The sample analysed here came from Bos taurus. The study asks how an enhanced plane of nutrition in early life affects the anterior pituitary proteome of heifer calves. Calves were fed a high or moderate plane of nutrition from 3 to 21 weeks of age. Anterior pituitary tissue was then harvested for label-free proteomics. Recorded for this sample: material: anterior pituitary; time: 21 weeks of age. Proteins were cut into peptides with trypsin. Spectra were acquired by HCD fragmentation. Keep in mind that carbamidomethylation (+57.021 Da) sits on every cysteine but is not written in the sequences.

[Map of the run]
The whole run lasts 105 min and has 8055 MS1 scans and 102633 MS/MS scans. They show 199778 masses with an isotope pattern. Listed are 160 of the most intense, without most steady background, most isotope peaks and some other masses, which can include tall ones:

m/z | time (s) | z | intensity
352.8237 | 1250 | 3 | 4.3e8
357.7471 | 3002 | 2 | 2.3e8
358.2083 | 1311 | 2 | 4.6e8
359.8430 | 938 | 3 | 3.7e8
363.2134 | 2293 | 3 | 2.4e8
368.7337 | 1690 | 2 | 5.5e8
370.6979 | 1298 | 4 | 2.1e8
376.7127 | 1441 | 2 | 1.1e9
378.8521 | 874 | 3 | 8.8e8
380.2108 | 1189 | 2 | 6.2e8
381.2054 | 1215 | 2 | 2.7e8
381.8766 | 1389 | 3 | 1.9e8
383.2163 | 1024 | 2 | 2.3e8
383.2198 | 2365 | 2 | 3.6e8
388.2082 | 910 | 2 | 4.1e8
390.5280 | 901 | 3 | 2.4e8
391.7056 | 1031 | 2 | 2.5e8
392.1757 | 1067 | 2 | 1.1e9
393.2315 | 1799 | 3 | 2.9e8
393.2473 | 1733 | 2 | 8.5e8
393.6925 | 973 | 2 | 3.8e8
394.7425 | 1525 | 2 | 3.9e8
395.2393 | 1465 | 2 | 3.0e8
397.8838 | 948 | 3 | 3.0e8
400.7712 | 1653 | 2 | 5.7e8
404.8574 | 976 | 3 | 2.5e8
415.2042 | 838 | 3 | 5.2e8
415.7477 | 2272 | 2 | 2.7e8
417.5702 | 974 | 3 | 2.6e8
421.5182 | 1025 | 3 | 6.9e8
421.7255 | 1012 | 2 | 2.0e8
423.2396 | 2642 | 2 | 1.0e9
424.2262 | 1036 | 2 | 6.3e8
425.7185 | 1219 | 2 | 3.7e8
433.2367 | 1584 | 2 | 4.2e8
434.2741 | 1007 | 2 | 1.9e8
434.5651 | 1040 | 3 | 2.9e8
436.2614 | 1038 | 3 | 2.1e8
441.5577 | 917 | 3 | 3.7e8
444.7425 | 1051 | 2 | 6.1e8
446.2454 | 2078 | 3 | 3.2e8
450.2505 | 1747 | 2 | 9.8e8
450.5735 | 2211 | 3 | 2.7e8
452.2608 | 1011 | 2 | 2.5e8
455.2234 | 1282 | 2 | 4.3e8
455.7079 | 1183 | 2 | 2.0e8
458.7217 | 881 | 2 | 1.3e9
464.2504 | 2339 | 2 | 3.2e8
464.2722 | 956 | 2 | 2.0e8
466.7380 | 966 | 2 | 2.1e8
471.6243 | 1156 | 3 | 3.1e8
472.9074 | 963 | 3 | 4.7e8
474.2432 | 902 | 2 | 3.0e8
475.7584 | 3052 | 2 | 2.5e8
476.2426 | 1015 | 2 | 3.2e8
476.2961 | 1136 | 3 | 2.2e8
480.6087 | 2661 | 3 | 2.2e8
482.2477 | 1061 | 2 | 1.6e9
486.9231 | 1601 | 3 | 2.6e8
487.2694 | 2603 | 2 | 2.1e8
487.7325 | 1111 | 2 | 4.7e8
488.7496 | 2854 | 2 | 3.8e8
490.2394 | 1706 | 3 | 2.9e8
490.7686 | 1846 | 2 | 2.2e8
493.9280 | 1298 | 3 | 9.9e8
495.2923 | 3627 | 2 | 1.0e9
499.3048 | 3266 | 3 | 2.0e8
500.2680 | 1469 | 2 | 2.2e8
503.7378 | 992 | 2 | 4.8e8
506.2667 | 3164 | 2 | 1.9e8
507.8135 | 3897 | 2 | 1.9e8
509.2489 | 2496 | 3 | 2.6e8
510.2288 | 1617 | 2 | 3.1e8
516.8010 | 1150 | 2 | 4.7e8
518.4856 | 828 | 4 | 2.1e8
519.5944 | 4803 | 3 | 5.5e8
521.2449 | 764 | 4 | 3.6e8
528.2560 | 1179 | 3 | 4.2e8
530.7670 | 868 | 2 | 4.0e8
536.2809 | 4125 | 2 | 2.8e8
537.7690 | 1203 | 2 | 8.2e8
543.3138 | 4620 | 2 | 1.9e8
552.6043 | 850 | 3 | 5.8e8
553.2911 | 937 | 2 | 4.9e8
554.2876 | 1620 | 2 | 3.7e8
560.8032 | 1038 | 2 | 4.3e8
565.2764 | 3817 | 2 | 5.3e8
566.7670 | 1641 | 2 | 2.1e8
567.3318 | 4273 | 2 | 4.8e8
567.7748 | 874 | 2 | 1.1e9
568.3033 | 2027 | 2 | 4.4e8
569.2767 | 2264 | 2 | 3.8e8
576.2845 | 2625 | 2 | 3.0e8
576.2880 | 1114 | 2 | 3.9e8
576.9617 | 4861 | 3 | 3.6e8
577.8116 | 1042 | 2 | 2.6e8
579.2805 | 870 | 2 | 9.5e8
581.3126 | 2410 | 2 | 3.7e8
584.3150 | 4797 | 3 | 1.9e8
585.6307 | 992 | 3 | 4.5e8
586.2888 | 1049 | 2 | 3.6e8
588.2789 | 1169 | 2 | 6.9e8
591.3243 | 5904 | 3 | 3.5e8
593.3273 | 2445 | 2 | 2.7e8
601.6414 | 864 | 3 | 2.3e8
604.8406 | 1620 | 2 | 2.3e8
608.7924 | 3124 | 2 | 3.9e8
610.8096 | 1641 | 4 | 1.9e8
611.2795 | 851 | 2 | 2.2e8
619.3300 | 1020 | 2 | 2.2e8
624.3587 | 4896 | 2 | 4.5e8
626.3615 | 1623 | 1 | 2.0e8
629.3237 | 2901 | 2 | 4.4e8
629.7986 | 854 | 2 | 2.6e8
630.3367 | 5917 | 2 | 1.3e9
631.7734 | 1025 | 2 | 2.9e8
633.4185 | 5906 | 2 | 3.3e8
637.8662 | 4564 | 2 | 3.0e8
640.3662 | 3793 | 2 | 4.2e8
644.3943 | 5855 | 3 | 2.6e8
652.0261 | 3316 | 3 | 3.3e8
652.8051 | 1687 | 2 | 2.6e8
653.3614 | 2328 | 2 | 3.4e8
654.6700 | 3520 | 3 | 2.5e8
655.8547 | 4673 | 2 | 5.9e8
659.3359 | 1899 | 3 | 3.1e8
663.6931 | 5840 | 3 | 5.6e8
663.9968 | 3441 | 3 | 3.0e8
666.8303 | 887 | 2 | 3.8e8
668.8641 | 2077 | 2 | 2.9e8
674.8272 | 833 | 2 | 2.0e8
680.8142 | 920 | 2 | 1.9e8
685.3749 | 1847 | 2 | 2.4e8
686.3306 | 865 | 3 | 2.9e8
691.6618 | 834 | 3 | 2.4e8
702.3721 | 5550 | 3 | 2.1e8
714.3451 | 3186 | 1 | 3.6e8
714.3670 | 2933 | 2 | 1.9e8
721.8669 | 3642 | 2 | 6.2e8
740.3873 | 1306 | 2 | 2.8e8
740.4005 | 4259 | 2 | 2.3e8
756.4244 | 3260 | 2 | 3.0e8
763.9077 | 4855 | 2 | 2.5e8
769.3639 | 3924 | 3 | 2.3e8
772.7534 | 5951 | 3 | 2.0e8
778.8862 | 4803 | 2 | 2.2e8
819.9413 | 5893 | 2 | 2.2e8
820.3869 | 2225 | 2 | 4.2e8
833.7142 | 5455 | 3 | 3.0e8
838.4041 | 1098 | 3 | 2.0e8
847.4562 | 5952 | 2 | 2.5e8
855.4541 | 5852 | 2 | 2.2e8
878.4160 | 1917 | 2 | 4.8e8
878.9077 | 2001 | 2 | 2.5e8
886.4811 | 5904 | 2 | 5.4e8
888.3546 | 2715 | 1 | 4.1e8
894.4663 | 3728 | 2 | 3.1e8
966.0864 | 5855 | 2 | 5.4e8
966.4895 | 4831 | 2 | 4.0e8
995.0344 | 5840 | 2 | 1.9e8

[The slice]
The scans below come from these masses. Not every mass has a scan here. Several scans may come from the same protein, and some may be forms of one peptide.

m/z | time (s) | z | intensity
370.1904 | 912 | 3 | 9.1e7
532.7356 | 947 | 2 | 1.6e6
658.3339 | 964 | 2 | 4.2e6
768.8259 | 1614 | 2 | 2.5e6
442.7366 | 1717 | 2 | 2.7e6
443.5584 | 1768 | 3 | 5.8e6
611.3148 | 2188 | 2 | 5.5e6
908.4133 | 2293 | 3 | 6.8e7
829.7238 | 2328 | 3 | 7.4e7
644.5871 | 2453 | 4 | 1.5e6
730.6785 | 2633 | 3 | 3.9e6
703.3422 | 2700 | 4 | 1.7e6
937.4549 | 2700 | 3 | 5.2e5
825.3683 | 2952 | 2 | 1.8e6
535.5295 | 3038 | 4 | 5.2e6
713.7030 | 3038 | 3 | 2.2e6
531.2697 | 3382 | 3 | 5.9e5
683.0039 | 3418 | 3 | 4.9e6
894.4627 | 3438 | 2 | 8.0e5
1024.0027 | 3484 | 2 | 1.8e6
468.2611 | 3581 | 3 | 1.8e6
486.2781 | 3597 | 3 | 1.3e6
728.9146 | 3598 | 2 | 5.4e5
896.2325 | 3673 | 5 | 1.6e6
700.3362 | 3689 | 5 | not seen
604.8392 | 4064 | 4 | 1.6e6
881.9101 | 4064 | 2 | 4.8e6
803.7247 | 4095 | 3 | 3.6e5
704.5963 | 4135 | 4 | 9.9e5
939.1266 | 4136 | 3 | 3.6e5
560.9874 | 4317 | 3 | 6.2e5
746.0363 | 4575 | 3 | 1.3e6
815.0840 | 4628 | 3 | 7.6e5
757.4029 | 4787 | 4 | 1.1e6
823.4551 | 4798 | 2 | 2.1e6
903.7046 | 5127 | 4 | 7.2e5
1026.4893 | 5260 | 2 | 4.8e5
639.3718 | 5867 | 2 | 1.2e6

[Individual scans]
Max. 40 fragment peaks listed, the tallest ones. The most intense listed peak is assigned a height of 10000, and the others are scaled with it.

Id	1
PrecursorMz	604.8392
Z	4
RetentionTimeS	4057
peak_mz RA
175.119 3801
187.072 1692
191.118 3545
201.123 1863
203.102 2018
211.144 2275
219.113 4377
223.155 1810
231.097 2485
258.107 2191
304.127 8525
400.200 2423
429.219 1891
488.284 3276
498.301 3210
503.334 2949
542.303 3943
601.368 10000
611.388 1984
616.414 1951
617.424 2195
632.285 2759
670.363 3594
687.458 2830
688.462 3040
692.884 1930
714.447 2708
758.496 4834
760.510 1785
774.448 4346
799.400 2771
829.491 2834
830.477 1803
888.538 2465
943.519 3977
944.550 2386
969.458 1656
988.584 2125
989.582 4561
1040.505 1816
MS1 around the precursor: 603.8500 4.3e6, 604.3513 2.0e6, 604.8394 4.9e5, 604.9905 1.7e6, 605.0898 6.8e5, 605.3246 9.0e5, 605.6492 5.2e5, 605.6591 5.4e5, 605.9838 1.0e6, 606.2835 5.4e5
Identified fragments:
- y4, 498.301
- y5, 611.388
- y6, 774.448
- y8, 988.584
- b8, 944.550
- a2, 223.155
Plausible peptides:
#1 IHRLPVIDPESGNTLYILTHK [0.90]
From: 5'-AMP-activated protein kinase subunit gamma-1 (PRKAG1, P58108)
Probable second peptide in the scan: GRNTLQEANDILNNLK (3+), giving b4 429.219, y4 488.284, b5 542.303, y5 601.368, b6 670.363, y6 714.447, b7 799.400, y8 943.519

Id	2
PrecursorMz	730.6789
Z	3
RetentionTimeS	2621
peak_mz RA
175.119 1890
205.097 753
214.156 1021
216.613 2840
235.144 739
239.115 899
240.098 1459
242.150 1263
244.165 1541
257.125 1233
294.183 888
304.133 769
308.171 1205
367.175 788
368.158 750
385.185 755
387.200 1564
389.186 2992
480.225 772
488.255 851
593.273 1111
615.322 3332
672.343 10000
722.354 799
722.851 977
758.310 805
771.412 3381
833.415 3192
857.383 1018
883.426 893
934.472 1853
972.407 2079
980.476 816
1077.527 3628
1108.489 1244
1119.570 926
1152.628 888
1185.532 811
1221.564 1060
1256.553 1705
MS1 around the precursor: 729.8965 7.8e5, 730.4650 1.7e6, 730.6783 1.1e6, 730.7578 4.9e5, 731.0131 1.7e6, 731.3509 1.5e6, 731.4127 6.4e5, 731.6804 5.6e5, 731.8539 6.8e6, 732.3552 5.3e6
Identified fragments:
- y1, 175.119
- y5, 615.322
- y6, 672.343
- y7, 771.412
- y8, 934.472
- y11, 1119.570
- b4, 480.225
- b6, 758.310
- b7, 857.383
- b8, 972.407
- b11, 1185.532
- b12, 1256.553
Plausible peptides:
#1 NEHVDYVDVGGAYVGPTQNR [0.99]
From: Amine oxidase [flavin-containing] A (MAOA, P21398)

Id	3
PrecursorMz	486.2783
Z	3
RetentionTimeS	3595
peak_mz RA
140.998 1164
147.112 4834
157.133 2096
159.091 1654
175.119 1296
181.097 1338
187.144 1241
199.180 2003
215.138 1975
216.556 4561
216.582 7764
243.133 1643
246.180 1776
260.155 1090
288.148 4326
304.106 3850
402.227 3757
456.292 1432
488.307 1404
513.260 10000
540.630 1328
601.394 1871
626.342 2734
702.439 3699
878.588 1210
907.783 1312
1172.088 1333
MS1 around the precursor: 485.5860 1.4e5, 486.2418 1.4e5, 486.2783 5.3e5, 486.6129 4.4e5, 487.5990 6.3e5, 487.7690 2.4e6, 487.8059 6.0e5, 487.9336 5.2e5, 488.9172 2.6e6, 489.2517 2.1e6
Identified fragments:
- y1, 147.112
- y2, 246.180
- y4, 488.307
- y5, 601.394
- y6, 702.439
- b2, 288.148
- b4, 513.260
- b5, 626.342
- a2, 260.155
- TL-CO internal, 187.144
- TL internal, 215.138
- LE internal, 243.133
Plausible peptides:
#1 RMPQLETLEIVK [0.99]
From: Pyruvate dehydrogenase phosphatase regulatory subunit, mitochondrial (PDPR, O46504)

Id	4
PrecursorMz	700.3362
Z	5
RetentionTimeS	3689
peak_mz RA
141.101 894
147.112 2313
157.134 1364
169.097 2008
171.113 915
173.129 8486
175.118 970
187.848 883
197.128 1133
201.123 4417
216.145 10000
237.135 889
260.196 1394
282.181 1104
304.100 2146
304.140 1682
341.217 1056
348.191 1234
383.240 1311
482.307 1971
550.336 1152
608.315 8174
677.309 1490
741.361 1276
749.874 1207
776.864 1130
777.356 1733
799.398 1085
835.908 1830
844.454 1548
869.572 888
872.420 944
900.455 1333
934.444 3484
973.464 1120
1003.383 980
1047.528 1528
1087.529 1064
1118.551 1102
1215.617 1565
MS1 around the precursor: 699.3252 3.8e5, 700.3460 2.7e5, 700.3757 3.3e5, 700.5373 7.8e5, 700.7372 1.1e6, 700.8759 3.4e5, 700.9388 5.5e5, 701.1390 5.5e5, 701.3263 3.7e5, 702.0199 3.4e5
Identified fragments:
- y1, 147.112
- y3, 383.240
- y4, 482.307
- y7, 799.398
- y13++, 749.874
- y15++, 835.908
- y17++, 973.464
- b2, 201.123
- b3, 348.191
- b12++, 677.309
- b14++, 776.864
- y13-NH3++, 741.361
- a2, 173.129
Plausible peptides:
#1 SLFPSHPHSAYEQAFQGDESVRIDAMDVHVK [0.90]
From: Prolow-density lipoprotein receptor-related protein 1 (LRP1, E1BGJ0)

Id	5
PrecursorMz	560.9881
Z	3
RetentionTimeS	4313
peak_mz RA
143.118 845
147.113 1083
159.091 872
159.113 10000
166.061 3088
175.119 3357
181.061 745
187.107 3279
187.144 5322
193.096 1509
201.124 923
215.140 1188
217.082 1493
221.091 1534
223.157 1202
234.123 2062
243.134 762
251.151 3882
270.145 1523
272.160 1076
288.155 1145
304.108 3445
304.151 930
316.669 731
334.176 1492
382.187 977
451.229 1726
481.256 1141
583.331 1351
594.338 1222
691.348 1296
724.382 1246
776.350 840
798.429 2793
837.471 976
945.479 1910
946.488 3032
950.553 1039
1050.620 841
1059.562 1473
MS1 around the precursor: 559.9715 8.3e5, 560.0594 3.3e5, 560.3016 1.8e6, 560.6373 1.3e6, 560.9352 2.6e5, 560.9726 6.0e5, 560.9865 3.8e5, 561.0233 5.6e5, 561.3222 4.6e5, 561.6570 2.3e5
Identified fragments:
- y1, 147.113
- y6, 724.382
- y7, 837.471
- y8, 950.553
- b2, 251.151
- b5++, 316.669
- a2, 223.157
Plausible peptides:
#1 IHPFHVLIALETYK [0.90]
From: RNA-binding protein RO60 (RO60, F1MIZ7)

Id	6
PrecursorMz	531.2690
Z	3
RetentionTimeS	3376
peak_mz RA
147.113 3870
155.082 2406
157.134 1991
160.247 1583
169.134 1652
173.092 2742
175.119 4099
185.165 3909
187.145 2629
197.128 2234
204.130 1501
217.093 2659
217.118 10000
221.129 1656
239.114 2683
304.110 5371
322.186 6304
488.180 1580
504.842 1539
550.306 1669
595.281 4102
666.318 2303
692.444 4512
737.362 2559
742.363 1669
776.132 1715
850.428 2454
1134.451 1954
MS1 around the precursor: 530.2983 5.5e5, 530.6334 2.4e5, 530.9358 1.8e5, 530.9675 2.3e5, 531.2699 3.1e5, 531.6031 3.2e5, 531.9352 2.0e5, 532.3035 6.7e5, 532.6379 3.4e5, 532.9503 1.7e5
Identified fragments:
- y1, 175.119
- y2, 322.186
- y5, 595.281
- y6, 666.318
- y7, 737.362
Plausible peptides:
#1 GTFEHAVLAAGTDFR [0.90]
From: Pre-mRNA-processing factor 39 (PRPF39, F6RTG2)

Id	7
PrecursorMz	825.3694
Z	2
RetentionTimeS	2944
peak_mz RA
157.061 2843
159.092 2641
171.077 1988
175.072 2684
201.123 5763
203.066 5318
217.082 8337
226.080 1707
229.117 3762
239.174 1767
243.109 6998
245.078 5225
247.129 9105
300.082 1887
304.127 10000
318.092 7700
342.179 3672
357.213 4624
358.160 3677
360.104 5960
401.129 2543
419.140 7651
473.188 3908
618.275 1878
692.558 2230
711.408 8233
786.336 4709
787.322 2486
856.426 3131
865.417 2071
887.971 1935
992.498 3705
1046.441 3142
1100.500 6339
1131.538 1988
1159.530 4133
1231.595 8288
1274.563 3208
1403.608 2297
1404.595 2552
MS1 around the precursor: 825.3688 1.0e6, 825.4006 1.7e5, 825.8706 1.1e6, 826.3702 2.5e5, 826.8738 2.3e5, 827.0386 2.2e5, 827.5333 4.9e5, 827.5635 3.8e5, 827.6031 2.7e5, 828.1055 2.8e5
Identified fragments:
- y2, 247.129
- y10, 1231.595
- b2, 203.066
- b3, 318.092
- b4, 419.140
- b7, 786.336
- b10, 1159.530
- b11, 1274.563
- b12, 1403.608
- y2-H2O, 229.117
- y3-H2O, 358.160
- y4-H2O, 473.188
- b3-H2O, 300.082
- b4-H2O, 401.129
- a2, 175.072
- a10, 1131.538
- DT internal, 217.082
- DE internal, 245.078
- DED internal, 360.104
- PYLDE internal, 618.275
Plausible peptides:
#1 SDDTPNRPYLDEDL [0.99]
From: Secretogranin-2 (SCG2, P20616)

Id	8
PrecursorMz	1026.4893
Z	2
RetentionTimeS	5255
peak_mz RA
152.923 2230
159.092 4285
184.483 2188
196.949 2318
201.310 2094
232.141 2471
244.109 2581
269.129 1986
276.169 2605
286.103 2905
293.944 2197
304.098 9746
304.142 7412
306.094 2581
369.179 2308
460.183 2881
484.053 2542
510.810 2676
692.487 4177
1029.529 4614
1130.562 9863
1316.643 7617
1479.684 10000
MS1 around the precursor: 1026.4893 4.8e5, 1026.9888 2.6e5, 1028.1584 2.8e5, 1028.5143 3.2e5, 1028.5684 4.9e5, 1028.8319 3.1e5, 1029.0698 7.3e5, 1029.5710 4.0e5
Identified fragments:
- y2, 276.169
- y9, 1029.529
- y10, 1130.562
- y11, 1316.643
- y12, 1479.684
- b2, 244.109
- b4, 460.183
- immonium W, 159.092
Plausible peptides:
#1 GWDTLYWTSYTTSTITR [0.90]
From: Prolow-density lipoprotein receptor-related protein 1 (LRP1, E1BGJ0)

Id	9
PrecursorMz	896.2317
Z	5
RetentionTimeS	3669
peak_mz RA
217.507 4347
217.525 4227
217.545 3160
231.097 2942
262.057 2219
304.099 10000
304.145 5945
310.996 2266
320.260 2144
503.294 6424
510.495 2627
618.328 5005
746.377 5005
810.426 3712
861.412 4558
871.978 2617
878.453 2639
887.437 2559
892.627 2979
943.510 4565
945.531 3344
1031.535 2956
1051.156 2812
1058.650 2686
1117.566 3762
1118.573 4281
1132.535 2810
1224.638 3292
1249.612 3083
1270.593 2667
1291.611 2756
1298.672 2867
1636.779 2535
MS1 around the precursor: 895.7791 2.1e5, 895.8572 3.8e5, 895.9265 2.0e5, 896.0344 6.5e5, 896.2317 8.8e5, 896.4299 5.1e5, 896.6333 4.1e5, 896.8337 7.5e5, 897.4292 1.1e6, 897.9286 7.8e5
Identified fragments:
- y4, 503.294
- y5, 618.328
- y6, 746.377
- y7, 861.412
- y11, 1291.611
- b11, 1224.638
- b19++, 1118.573
Plausible peptides:
#1 LNEQGLRDIANTPHELYRN(deam)NYATMRPDSTEIDQDTINR isolated at M+2 [0.35]
#2 LNEQGLRDIANTPHELYRNN(deam)YATMRPDSTEIDQDTINR isolated at M+2 [0.20]
From: Collagen alpha-2(VI) chain (COL6A2, A0AAA9TXG2), if the peptide is right

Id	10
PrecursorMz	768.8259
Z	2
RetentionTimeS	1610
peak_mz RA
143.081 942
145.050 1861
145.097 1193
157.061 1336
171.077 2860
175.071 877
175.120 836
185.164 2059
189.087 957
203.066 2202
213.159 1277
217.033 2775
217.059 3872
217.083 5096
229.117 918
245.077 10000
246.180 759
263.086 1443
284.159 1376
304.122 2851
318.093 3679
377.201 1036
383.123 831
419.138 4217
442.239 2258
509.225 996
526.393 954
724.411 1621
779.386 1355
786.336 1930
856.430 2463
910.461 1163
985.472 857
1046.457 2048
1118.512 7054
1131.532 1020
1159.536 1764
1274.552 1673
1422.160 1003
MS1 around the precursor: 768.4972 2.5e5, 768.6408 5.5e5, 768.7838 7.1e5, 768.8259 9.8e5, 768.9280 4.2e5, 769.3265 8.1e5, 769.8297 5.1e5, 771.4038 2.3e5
Relative to scan 7, this peptide measures about 113.09 Da lighter. Shared peaks include that scan's b2, b3, b4, b7, b10 and b11. Shifted by that mass: that scan's y10 to 1118.512 (y9 here).
Identified fragments:
- y2, 263.086
- y9, 1118.512
- b2, 203.066
- b3, 318.093
- b4, 419.138
- b7, 786.336
- b9, 1046.457
- b10, 1159.536
- b11, 1274.552
- y2-H2O, 245.077
- a2, 175.071
- DT-CO internal, 189.087
- DT internal, 217.083
- LD internal, 229.117
Plausible peptides:
#1 SDDTPNRPYLDED [0.99]
From: Secretogranin-2 (SCG2, P20616)

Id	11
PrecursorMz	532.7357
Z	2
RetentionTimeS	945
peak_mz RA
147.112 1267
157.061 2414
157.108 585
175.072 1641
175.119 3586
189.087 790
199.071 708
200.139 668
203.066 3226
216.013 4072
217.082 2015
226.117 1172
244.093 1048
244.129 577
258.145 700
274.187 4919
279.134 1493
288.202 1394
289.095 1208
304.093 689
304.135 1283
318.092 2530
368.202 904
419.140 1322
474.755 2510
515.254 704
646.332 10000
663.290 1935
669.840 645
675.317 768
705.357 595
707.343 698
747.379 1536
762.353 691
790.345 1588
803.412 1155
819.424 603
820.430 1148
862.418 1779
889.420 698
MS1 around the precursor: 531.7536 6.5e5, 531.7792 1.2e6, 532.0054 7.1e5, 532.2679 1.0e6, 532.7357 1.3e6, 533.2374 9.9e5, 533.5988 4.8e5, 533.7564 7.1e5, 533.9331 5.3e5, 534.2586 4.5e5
Compared with scan 10, the neutral mass is about 472.18 Da lighter. Recurring here: that scan's b2, b3 and b4. Shifted by that mass: that scan's y9 to 646.332 (y5 here).
Identified fragments:
- y2, 279.134
- y5, 646.332
- y6, 747.379
- b2, 203.066
- b3, 318.092
- b4, 419.140
- a2, 175.072
- PNR internal, 368.202
Plausible peptides:
#1 SDDTPNRPY [0.95]
From: Secretogranin-2 (SCG2, P20616)

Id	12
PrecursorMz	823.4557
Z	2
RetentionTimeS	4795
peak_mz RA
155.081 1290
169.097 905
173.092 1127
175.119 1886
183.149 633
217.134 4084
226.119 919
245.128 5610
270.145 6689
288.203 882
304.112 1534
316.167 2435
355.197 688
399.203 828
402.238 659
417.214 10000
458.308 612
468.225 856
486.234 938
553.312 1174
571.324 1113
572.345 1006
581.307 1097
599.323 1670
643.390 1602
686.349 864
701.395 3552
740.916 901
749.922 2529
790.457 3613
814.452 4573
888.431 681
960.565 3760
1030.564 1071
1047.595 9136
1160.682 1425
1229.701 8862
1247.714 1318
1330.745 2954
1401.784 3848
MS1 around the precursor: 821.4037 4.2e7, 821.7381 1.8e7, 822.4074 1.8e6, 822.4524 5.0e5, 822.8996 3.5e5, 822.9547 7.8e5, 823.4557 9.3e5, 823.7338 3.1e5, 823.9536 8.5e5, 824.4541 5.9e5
Identified fragments: none
Plausible peptides: unassigned

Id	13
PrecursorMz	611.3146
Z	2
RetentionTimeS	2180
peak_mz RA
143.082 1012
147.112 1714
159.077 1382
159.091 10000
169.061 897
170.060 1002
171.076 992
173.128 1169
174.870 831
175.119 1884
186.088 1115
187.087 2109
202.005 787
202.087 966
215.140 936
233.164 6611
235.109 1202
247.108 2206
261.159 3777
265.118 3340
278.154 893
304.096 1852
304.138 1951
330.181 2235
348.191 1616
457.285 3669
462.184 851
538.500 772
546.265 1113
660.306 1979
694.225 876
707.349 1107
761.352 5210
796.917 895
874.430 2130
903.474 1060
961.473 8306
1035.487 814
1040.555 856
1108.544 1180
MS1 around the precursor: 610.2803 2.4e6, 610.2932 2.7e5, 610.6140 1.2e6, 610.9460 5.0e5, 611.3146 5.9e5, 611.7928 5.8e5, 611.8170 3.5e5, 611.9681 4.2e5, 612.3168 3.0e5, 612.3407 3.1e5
Identified fragments:
- y1, 175.119
- y5, 546.265
- y6, 660.306
- y7, 761.352
- y8, 874.430
- y9, 961.473
- y10, 1108.544
- b2, 261.159
- b3, 348.191
- y5-NH3++, 265.118
- b3-H2O, 330.181
- a2, 233.164
- GQ internal, 186.088
- IT internal, 215.140
- FS internal, 235.109
Plausible peptides:
#1 IFSITNGGQER [0.99]
From: Amine oxidase [flavin-containing] A (MAOA, P21398)

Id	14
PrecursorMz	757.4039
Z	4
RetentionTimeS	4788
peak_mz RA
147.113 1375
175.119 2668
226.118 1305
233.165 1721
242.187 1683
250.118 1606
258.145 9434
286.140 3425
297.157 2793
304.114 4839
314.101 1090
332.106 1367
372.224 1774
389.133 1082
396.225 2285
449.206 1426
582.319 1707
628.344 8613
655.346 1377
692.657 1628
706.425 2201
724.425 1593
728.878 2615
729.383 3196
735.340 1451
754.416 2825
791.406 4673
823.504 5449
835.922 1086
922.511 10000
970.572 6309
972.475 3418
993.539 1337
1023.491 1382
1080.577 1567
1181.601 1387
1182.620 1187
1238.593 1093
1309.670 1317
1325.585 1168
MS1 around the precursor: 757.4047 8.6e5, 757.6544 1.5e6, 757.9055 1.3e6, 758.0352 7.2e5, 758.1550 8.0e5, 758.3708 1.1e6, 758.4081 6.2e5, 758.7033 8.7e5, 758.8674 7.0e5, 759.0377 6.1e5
Identified fragments:
- y1, 147.113
- y3, 372.224
- y6, 754.416
- y8, 922.511
- y9, 993.539
- y10, 1080.577
- y13, 1309.670
- y13++, 655.346
- y14++, 728.878
- y16++, 835.922
- y19++, 972.475
- b2, 242.187
- b8, 724.425
- b9, 823.504
- b10, 970.572
- b13++, 628.344
- y2-NH3, 258.145
- y11-H2O++, 582.319
- b8-H2O, 706.425
- PQ internal, 226.118
- LGD internal, 286.140
- PAGA internal, 297.157
- DTD internal, 332.106
- PAGAV internal, 396.225
- y14++ M+1, 729.383
Plausible peptides:
#1 KIPAGAVSVFLGDTDVFGATSAPAPREPQK [0.99]
From: WASH complex subunit 2A (WASHC2A, F1MTG3)

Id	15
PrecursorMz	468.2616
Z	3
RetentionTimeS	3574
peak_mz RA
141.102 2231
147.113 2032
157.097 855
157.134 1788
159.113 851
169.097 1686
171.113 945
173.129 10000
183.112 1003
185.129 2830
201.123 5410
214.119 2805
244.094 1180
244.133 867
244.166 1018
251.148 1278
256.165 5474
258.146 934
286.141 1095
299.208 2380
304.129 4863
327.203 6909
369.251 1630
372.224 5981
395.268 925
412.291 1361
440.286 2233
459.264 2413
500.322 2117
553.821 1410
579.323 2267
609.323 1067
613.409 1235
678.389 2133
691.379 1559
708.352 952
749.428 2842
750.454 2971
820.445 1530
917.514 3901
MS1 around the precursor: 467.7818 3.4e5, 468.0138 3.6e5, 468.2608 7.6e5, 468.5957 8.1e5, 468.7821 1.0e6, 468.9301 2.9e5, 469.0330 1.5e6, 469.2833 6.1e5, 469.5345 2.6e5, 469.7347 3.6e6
Identified fragments:
- y1, 147.113
- y4, 579.323
- y5, 678.389
- y6, 749.428
- y8, 917.514
- y8++, 459.264
- b2, 201.123
- y2-H2O, 258.146
- b2-H2O, 183.112
- a2, 173.129
- LGD internal, 286.141
Plausible peptides:
#1 ISLGDPAAVFREK [0.99]
From: Collagen alpha-2(VI) chain (COL6A2, A0AAA9TXG2)
Probable second peptide in the scan: LAAAILGGVDQIHIKPGAK (4+), giving b2 185.129, b3 256.165, b4 327.203, y4 372.224, b5 440.286, y5 500.322

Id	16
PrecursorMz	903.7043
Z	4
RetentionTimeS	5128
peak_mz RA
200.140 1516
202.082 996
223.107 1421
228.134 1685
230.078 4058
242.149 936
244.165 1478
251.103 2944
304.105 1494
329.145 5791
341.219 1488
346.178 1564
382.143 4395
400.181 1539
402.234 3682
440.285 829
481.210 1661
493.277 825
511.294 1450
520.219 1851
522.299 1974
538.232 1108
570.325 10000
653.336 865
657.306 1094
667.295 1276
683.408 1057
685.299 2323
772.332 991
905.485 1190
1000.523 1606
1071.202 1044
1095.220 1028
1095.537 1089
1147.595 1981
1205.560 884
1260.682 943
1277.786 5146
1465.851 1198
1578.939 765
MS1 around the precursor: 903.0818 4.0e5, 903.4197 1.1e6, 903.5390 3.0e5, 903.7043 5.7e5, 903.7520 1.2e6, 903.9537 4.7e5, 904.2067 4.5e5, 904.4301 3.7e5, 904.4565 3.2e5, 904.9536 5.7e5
Identified fragments:
- y28+++, 1071.202
- b2, 230.078
- b3, 329.145
- b4, 400.181
- a2, 202.082
Plausible peptides:
#1 NDVAPTLMSVPQYRPRPANPDEIGNFIDENLK isolated at M+1 [0.40]
From: Cadherin-1 (CDH1, Q6R8F2), if the peptide is right

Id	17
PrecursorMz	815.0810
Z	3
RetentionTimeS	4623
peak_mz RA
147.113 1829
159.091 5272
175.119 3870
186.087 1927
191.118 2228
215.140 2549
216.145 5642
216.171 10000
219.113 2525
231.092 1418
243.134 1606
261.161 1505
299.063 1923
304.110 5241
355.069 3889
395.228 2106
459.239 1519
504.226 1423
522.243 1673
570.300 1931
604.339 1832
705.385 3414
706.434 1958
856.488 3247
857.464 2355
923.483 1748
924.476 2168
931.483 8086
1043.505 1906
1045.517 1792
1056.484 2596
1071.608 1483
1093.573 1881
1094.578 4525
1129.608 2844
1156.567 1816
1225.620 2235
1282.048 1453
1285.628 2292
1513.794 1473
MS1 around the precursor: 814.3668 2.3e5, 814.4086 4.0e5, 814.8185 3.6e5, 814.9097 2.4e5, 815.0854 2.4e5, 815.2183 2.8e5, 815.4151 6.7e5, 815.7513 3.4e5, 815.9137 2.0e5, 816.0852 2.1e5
Identified fragments:
- y1, 175.119
- y6, 604.339
- y7, 705.385
- y9, 931.483
- y10, 1045.517
- b8, 1043.505
- b9, 1156.567
- b10, 1285.628
- immonium W, 159.091
Plausible peptides:
#1 IWRDTANWLEINPETGAISTR [0.90]
From: Cadherin-1 (CDH1, Q6R8F2)

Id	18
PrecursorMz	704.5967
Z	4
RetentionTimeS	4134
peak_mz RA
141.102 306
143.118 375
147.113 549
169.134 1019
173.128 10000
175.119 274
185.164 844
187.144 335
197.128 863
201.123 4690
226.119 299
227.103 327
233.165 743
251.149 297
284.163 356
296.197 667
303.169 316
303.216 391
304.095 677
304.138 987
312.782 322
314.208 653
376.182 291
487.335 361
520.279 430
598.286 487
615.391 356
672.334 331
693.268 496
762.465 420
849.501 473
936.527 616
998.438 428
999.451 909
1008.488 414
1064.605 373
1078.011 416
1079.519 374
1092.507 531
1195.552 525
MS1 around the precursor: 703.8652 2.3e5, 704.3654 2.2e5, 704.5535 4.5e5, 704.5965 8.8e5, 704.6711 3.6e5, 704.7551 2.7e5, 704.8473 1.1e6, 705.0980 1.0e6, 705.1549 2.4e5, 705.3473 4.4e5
Identified fragments:
- y1, 147.113
- y2, 303.216
- y4, 487.335
- y5, 615.391
- y6, 762.465
- y7, 849.501
- y8, 936.527
- y9, 1064.605
- y18++, 1078.011
- b2, 201.123
- b3, 314.208
- b3-H2O, 296.197
- a2, 173.128
Plausible peptides:
#1 TVLSLFDEEEDKTEDQSSFQALRK [0.90]
From: WASH complex subunit 2A (WASHC2A, F1MTG3)

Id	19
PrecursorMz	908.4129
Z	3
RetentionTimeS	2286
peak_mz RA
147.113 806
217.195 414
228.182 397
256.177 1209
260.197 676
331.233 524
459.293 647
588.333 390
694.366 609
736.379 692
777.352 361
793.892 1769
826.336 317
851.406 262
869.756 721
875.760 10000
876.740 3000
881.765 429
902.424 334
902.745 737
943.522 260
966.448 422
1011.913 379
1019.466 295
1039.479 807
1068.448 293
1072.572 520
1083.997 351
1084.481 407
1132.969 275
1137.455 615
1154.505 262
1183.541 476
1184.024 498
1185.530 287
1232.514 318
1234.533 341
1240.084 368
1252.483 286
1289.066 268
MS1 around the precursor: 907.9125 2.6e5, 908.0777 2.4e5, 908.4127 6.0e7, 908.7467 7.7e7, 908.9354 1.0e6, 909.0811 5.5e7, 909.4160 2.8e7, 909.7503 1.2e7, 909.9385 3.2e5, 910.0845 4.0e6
Identified fragments:
- y1, 147.113
- y2, 260.197
- y3, 331.233
- y4, 459.293
- y5, 588.333
- y8, 943.522
- y9, 1072.572
- y12++, 736.379
- y13++, 793.892
- y14++, 851.406
- y16++, 966.448
- y21++, 1234.533
- b2, 256.177
- b10, 1137.455
- b11, 1252.483
- b14++, 826.336
- b17++, 1011.913
- b18++, 1068.448
- b19++, 1132.969
- b21++, 1232.514
- b22++, 1289.066
- b7-H3PO4, 694.366
- b10-H3PO4, 1039.479
- b11-H3PO4, 1154.505
- b14-H3PO4++, 777.352
- b18-H3PO4++, 1019.466
- b21-H3PO4++, 1183.541
- b22-H3PO4++, 1240.084
- a2, 228.182
- parent-H3PO4+++, 875.760
- parent-NH3+++, 902.745
Plausible peptides:
#1 RVPSQGS(ph)TEDDRQDENQIEQALK [0.60]
#2 RVPS(ph)QGSTEDDRQDENQIEQALK [0.35]
From: Secretogranin-2 (SCG2, P20616)

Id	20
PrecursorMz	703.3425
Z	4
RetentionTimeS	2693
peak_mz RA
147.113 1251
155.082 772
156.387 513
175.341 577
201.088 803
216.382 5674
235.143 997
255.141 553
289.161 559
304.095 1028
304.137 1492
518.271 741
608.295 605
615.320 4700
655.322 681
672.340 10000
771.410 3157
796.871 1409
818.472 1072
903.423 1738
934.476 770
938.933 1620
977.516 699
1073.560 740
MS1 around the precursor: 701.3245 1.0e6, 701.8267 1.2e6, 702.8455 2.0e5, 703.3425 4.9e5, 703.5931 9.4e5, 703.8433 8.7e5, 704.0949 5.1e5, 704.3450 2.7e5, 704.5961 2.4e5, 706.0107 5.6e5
Against scan 2, this peptide measures about 620.33 Da heavier. Recurring here: that scan's y5, y6, y7 and y8.
Identified fragments:
- y2, 289.161
- y4, 518.271
- y5, 615.320
- y6, 672.340
- y7, 771.410
- y8, 934.476
- b10++, 608.295
- b13++, 796.871
- b16++, 903.423
- b17++, 938.933
- y6-NH3, 655.322
- GP internal, 155.082
Plausible peptides:
#1 TYTVRNEHVDYVDVGGAYVGPTQNR [0.90]
From: Amine oxidase [flavin-containing] A (MAOA, P21398)

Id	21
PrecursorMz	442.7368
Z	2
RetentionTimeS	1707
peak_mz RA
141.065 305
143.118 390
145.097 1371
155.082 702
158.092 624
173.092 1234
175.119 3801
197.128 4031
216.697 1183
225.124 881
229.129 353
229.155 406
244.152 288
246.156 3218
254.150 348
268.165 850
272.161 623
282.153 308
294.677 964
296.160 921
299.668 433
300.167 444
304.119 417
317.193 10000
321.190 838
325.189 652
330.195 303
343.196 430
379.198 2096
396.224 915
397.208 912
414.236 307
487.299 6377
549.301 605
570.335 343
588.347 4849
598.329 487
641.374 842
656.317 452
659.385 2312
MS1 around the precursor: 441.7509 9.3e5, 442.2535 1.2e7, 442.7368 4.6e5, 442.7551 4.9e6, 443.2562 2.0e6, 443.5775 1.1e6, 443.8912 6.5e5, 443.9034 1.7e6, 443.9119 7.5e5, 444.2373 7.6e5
Identified fragments: none
Plausible peptides: no reliable match

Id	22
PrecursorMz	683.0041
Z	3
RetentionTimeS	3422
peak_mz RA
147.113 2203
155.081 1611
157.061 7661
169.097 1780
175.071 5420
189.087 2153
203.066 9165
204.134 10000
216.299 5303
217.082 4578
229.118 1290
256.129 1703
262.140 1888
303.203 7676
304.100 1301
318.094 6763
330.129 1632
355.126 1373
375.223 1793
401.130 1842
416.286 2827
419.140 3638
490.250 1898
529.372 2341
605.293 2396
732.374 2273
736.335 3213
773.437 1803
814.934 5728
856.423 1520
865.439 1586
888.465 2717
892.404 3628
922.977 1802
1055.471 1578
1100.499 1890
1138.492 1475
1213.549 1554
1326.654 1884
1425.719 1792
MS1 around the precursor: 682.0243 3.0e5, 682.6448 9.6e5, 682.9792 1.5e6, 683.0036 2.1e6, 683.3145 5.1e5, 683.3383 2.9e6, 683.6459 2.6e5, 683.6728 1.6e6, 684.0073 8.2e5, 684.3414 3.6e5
Identified fragments: none
Plausible peptides: unidentified

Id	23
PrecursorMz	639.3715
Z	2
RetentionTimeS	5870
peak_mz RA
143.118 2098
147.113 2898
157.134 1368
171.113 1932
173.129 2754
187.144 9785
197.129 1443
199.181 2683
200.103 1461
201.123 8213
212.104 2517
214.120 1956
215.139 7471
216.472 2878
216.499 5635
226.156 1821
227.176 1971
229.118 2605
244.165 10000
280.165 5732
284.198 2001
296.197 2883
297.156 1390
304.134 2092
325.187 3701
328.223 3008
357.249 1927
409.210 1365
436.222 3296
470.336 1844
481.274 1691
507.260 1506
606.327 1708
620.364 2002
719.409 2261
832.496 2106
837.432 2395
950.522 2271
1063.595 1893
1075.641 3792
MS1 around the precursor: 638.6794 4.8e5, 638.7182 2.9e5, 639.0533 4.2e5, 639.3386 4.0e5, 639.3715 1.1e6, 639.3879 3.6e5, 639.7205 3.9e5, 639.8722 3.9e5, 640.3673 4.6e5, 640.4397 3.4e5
Identified fragments:
- y1, 147.113
- y3, 409.210
- y7, 837.432
- y8, 950.522
- y9, 1063.595
- b2, 215.139
- b3, 328.223
- b2-H2O, 197.129
- a2, 187.144
Plausible peptides:
#1 TLLLTVLDFDK [0.99]
From: Synaptotagmin-17 (SYT17, A0AAA9SUI1)

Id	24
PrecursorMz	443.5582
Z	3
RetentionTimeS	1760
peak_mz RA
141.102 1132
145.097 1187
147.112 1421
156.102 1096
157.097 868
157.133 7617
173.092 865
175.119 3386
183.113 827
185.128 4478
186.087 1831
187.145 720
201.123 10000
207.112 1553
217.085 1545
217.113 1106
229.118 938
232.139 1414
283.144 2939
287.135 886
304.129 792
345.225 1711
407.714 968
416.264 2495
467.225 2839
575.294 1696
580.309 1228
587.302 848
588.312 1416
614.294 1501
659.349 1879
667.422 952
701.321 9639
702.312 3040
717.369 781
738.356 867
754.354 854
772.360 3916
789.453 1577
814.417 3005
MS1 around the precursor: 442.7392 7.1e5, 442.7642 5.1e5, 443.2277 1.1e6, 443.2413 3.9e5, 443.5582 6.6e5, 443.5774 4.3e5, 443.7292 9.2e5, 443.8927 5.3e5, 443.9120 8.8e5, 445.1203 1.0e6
Identified fragments:
- y1, 175.119
- y4, 580.309
- y5, 717.369
- y6, 814.417
- y6++, 407.714
- b2, 229.118
- a2, 201.123
- ANT internal, 287.135
Plausible peptides:
#1 DIANTPHELYR [0.99]
From: Collagen alpha-2(VI) chain (COL6A2, A0AAA9TXG2)

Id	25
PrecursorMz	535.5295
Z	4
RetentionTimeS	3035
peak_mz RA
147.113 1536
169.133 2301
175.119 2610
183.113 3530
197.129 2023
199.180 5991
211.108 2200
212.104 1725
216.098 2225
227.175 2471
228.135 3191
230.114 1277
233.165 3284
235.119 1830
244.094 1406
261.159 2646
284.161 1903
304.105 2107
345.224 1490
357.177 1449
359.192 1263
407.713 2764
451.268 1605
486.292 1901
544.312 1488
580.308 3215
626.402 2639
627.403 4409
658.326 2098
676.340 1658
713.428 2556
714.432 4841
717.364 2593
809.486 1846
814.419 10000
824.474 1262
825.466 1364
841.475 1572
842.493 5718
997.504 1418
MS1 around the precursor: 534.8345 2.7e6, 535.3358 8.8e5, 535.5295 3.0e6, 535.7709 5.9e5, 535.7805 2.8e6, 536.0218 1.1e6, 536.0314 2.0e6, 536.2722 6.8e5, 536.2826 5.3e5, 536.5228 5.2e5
Against scan 24, this peptide measures about 810.44 Da heavier. The peaks in common include scan 24's y1, y4, y5, y6 and y6++.
Identified fragments:
- y1, 175.119
- y3, 451.268
- y4, 580.308
- y5, 717.364
- y5++, 359.192
- y6, 814.419
- y6++, 407.713
- b2, 228.135
- b3, 357.177
- b2-NH3, 211.108
Plausible peptides:
#1 LNEQGLRDIANTPHELYR [0.90]
From: Collagen alpha-2(VI) chain (COL6A2, A0AAA9TXG2)

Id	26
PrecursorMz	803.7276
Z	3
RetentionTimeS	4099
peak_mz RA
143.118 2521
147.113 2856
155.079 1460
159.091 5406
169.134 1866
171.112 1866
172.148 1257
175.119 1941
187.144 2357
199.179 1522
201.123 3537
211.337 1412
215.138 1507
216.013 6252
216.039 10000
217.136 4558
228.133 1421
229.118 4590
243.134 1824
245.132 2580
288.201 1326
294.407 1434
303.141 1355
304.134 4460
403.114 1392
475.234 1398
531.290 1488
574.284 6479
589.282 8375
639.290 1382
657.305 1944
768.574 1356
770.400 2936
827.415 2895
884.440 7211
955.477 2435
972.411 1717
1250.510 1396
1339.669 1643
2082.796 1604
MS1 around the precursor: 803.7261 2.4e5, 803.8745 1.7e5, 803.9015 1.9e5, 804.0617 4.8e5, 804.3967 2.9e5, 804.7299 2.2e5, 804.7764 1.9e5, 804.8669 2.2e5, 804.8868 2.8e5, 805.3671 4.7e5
Identified fragments:
- y1, 175.119
- y5, 574.284
- y7, 770.400
- y8, 827.415
- y9, 884.440
- y10, 955.477
- y13, 1339.669
- immonium W, 159.091
Plausible peptides:
#1 AAGGAEEAVAAATPTWAGGPVPGMNR [0.90]
From: WASH complex subunit 2A (WASHC2A, F1MTG3)

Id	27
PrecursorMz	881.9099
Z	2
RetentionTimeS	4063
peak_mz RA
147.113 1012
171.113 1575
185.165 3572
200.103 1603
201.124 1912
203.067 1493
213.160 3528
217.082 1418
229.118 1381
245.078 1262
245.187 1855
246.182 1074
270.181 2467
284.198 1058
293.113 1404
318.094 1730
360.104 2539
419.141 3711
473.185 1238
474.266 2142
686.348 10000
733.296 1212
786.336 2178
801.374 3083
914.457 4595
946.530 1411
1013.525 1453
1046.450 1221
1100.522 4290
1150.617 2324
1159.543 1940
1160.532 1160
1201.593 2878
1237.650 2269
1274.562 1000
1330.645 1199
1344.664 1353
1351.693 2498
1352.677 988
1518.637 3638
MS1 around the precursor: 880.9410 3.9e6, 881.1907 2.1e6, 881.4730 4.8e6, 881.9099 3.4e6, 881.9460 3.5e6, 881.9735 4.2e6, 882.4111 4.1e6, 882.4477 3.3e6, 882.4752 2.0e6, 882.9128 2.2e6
Compared with scan 7, the neutral mass is about 113.08 Da heavier. Shared peaks include scan 7's b2, b3, b4, b7, b10 and b11. Moved by the same mass: that scan's y10 to 1344.664 (y11 here).
Identified fragments:
- y2, 245.187
- y11, 1344.664
- b2, 203.067
- b3, 318.094
- b4, 419.141
- b7, 786.336
- b9, 1046.450
- b10, 1159.543
- b11, 1274.562
- b13, 1518.637
- DED internal, 360.104
- LDED internal, 473.185
Plausible peptides:
#1 SDDTPNRPYLDEDLL [0.99]
From: Secretogranin-2 (SCG2, P20616)

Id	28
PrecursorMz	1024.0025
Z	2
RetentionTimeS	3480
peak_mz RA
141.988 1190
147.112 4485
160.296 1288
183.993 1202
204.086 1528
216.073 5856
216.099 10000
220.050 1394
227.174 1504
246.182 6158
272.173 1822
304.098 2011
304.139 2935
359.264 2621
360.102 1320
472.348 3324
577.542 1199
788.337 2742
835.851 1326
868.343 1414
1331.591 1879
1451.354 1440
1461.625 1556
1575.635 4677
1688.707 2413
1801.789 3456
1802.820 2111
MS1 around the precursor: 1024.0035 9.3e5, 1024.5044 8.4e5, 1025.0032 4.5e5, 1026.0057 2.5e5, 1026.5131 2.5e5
Identified fragments: none
Plausible peptides: no reliable match

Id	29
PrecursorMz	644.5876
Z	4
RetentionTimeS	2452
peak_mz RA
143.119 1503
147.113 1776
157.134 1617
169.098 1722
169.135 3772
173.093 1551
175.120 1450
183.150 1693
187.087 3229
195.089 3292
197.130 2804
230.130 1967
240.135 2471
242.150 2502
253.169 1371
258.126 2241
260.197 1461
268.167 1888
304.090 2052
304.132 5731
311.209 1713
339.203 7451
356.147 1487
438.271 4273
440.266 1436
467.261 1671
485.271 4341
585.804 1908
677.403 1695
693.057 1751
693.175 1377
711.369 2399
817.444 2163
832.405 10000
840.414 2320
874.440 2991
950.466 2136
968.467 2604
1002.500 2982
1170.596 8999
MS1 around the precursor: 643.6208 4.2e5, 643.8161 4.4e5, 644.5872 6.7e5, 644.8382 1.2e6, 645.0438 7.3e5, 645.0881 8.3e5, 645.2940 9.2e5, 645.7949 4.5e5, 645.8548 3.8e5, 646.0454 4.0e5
Identified fragments:
- y1, 147.113
- y7, 832.405
- y9, 1002.500
- y11, 1170.596
- y11++, 585.804
- b5, 485.271
- b7, 711.369
- b8, 840.414
- b9, 968.467
- b5-H2O, 467.261
- b9-H2O, 950.466
- PAA internal, 240.135
- VAA internal, 242.150
- PVA internal, 268.167
- PVAA internal, 339.203
- PEE internal, 356.147
- PVAAV internal, 438.271
Plausible peptides:
#1 AGDKIPEEQPVAAVPAAVPDEESKK [0.90]
From: Thioredoxin-related transmembrane protein 2 (TMX2, Q2TBU2)

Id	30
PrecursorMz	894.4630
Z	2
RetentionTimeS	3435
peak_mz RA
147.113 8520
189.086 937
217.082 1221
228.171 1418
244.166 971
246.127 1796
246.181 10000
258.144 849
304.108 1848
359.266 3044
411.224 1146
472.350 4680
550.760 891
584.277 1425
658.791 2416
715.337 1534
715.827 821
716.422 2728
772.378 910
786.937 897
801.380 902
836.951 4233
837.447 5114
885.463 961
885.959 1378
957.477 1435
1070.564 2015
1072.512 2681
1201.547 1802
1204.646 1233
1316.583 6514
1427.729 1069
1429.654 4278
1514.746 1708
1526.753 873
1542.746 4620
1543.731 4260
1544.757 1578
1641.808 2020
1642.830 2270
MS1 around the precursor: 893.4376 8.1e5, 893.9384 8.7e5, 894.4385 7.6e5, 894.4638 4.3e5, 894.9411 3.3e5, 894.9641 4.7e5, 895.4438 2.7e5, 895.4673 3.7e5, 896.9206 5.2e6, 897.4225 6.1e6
Identified fragments:
- y1, 147.113
- y2, 246.181
- y3, 359.266
- y4, 472.350
- y6, 716.422
- y10, 1204.646
- y14++, 836.951
- b2, 217.082
- b5, 584.277
- b8, 957.477
- b9, 1072.512
- b10, 1201.547
- b11, 1316.583
- b11++, 658.791
- b12, 1429.654
- b12++, 715.337
- b13, 1542.746
- b14, 1641.808
- y2-H2O, 228.171
- a2, 189.086
- a13, 1514.746
- parent-H2O++, 885.463
- parent-NH3++, 885.959
- y14++ M+1, 837.447
Plausible peptides:
#1 DTPNRPYLDEDLLVK [0.99]
From: Secretogranin-2 (SCG2, P20616)

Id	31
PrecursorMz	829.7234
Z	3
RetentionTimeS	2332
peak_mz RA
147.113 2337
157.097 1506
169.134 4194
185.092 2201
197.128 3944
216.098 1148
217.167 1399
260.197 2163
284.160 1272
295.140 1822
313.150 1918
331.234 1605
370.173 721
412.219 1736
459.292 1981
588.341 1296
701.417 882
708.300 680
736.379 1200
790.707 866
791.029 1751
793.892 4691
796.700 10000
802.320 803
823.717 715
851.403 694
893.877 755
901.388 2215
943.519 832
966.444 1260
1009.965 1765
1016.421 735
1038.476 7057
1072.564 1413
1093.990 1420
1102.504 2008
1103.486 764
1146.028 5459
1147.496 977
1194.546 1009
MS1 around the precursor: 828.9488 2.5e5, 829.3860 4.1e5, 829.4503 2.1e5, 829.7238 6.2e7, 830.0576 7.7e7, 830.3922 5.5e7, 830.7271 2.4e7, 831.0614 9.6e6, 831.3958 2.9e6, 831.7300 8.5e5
Identified fragments:
- y1, 147.113
- y2, 260.197
- y3, 331.234
- y4, 459.292
- y5, 588.341
- y6, 701.417
- y8, 943.519
- y9, 1072.564
- y12++, 736.379
- y13++, 793.892
- y14++, 851.403
- y16++, 966.444
- y17++, 1009.965
- y18++, 1038.476
- y19++, 1102.504
- y20++, 1146.028
- y21++, 1194.546
- y21+++, 796.700
- b2, 197.128
- b3, 284.160
- b4, 412.219
- b9, 901.388
- b10, 1016.421
- b13++, 708.300
- b16++, 893.877
- y19-NH3++, 1093.990
- a2, 169.134
- parent-H2O+++, 823.717
- PS-CO internal, 157.097
- PS internal, 185.092
- SQ internal, 216.098
- PSQ-H2O internal, 295.140
- PSQ internal, 313.150
- PSQG internal, 370.173
Plausible peptides:
#1 VPSQGSTEDDRQDENQIEQALK [0.99]
From: Secretogranin-2 (SCG2, P20616)

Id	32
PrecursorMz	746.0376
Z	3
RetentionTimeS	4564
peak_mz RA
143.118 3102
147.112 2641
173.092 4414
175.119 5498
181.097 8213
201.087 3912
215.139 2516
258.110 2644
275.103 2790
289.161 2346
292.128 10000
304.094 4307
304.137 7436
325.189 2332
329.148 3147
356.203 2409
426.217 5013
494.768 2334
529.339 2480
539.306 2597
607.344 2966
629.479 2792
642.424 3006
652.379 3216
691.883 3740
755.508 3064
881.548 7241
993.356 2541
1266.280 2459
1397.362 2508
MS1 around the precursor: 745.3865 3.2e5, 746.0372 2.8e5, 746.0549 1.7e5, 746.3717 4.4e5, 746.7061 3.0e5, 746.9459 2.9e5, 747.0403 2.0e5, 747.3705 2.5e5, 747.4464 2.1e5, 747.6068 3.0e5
Identified fragments:
- y1, 175.119
- y2, 289.161
- y3, 426.217
- y4, 539.306
- y5, 652.379
- b2, 292.128
- b2-NH3, 275.103
Plausible peptides:
#1 YQLGMLHFSTQYDLLHNR [0.90]
From: Synaptotagmin-17 (SYT17, A0AAA9SUI1)

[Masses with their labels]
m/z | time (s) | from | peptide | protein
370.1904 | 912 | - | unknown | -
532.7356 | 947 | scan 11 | SDDTPNRPY | SCG2
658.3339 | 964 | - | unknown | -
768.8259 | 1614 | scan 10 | SDDTPNRPYLDED | SCG2
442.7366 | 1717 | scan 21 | unknown | -
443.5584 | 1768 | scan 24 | DIANTPHELYR | COL6A2
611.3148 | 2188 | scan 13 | IFSITNGGQER | MAOA
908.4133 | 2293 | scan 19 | RVPSQGS(ph)TEDDRQDENQIEQALK (site uncertain) | SCG2
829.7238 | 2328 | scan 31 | VPSQGSTEDDRQDENQIEQALK | SCG2
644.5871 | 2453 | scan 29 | AGDKIPEEQPVAAVPAAVPDEESKK | TMX2
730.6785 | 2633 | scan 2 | NEHVDYVDVGGAYVGPTQNR | MAOA
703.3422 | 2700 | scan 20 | TYTVRNEHVDYVDVGGAYVGPTQNR | MAOA
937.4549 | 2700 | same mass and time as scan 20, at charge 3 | TYTVRNEHVDYVDVGGAYVGPTQNR | MAOA
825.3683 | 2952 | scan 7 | SDDTPNRPYLDEDL | SCG2
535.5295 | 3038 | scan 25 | LNEQGLRDIANTPHELYR | COL6A2
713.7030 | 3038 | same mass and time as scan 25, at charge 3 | LNEQGLRDIANTPHELYR | COL6A2
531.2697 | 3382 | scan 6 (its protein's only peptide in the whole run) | GTFEHAVLAAGTDFR | PRPF39 (rests on one peptide)
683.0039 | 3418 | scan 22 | unknown | -
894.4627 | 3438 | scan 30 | DTPNRPYLDEDLLVK | SCG2
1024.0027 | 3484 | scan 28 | unknown | -
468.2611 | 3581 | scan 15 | ISLGDPAAVFREK | COL6A2
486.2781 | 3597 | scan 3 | RMPQLETLEIVK | PDPR
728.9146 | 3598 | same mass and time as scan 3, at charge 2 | RMPQLETLEIVK | PDPR
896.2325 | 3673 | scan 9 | LNEQGLRDIANTPHELYRN(deam)NYATMRPDSTEIDQDTINR isolated at M+2 (only a guess) | COL6A2, if the peptide is right
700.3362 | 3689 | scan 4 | SLFPSHPHSAYEQAFQGDESVRIDAMDVHVK | LRP1
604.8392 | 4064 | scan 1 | IHRLPVIDPESGNTLYILTHK | PRKAG1
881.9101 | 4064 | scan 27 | SDDTPNRPYLDEDLL | SCG2
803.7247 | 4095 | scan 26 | AAGGAEEAVAAATPTWAGGPVPGMNR | WASHC2A
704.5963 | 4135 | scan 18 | TVLSLFDEEEDKTEDQSSFQALRK | WASHC2A
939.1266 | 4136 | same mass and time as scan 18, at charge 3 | TVLSLFDEEEDKTEDQSSFQALRK | WASHC2A
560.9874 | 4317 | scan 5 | IHPFHVLIALETYK | RO60
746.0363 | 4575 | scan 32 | YQLGMLHFSTQYDLLHNR | SYT17
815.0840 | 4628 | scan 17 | IWRDTANWLEINPETGAISTR | CDH1
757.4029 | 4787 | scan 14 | KIPAGAVSVFLGDTDVFGATSAPAPREPQK | WASHC2A
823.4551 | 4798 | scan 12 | unknown | -
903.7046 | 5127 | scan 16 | NDVAPTLMSVPQYRPRPANPDEIGNFIDENLK isolated at M+1 (only a guess) | CDH1, if the peptide is right
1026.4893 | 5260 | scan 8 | GWDTLYWTSYTTSTITR | LRP1
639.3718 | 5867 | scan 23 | TLLLTVLDFDK | SYT17

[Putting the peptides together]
- Scans 2, 13 and 20: 3 peptides of Amine oxidase [flavin-containing] A (MAOA, P21398). These scans cover residues 52-76 and 207-217 of its 527 residues.
- Scans 4 and 8: 2 peptides of Prolow-density lipoprotein receptor-related protein 1 (LRP1, E1BGJ0). These scans cover residues 2293-2309 and 3882-3912 of its 4546 residues.
- Scans 7, 10, 11, 19, 27, 30 and 31: 7 peptides of Secretogranin-2 (SCG2, P20616). These scans cover residues 522-544 and 572-588 of its 613 residues.
- Scans 14, 18 and 26: 3 peptides of WASH complex subunit 2A (WASHC2A, F1MTG3). These scans cover residues 403-432, 796-819 and 1082-1107 of its 1333 residues.
- Scans 15, 24 and 25: 3 peptides of Collagen alpha-2(VI) chain (COL6A2, A0AAA9TXG2). These scans cover residues 204-221 and 996-1008 of its 1027 residues. Scan 9 may belong here too.
- Scans 23 and 32: 2 peptides of Synaptotagmin-17 (SYT17, A0AAA9SUI1). These scans cover residues 216-233 and 306-316 of its 507 residues.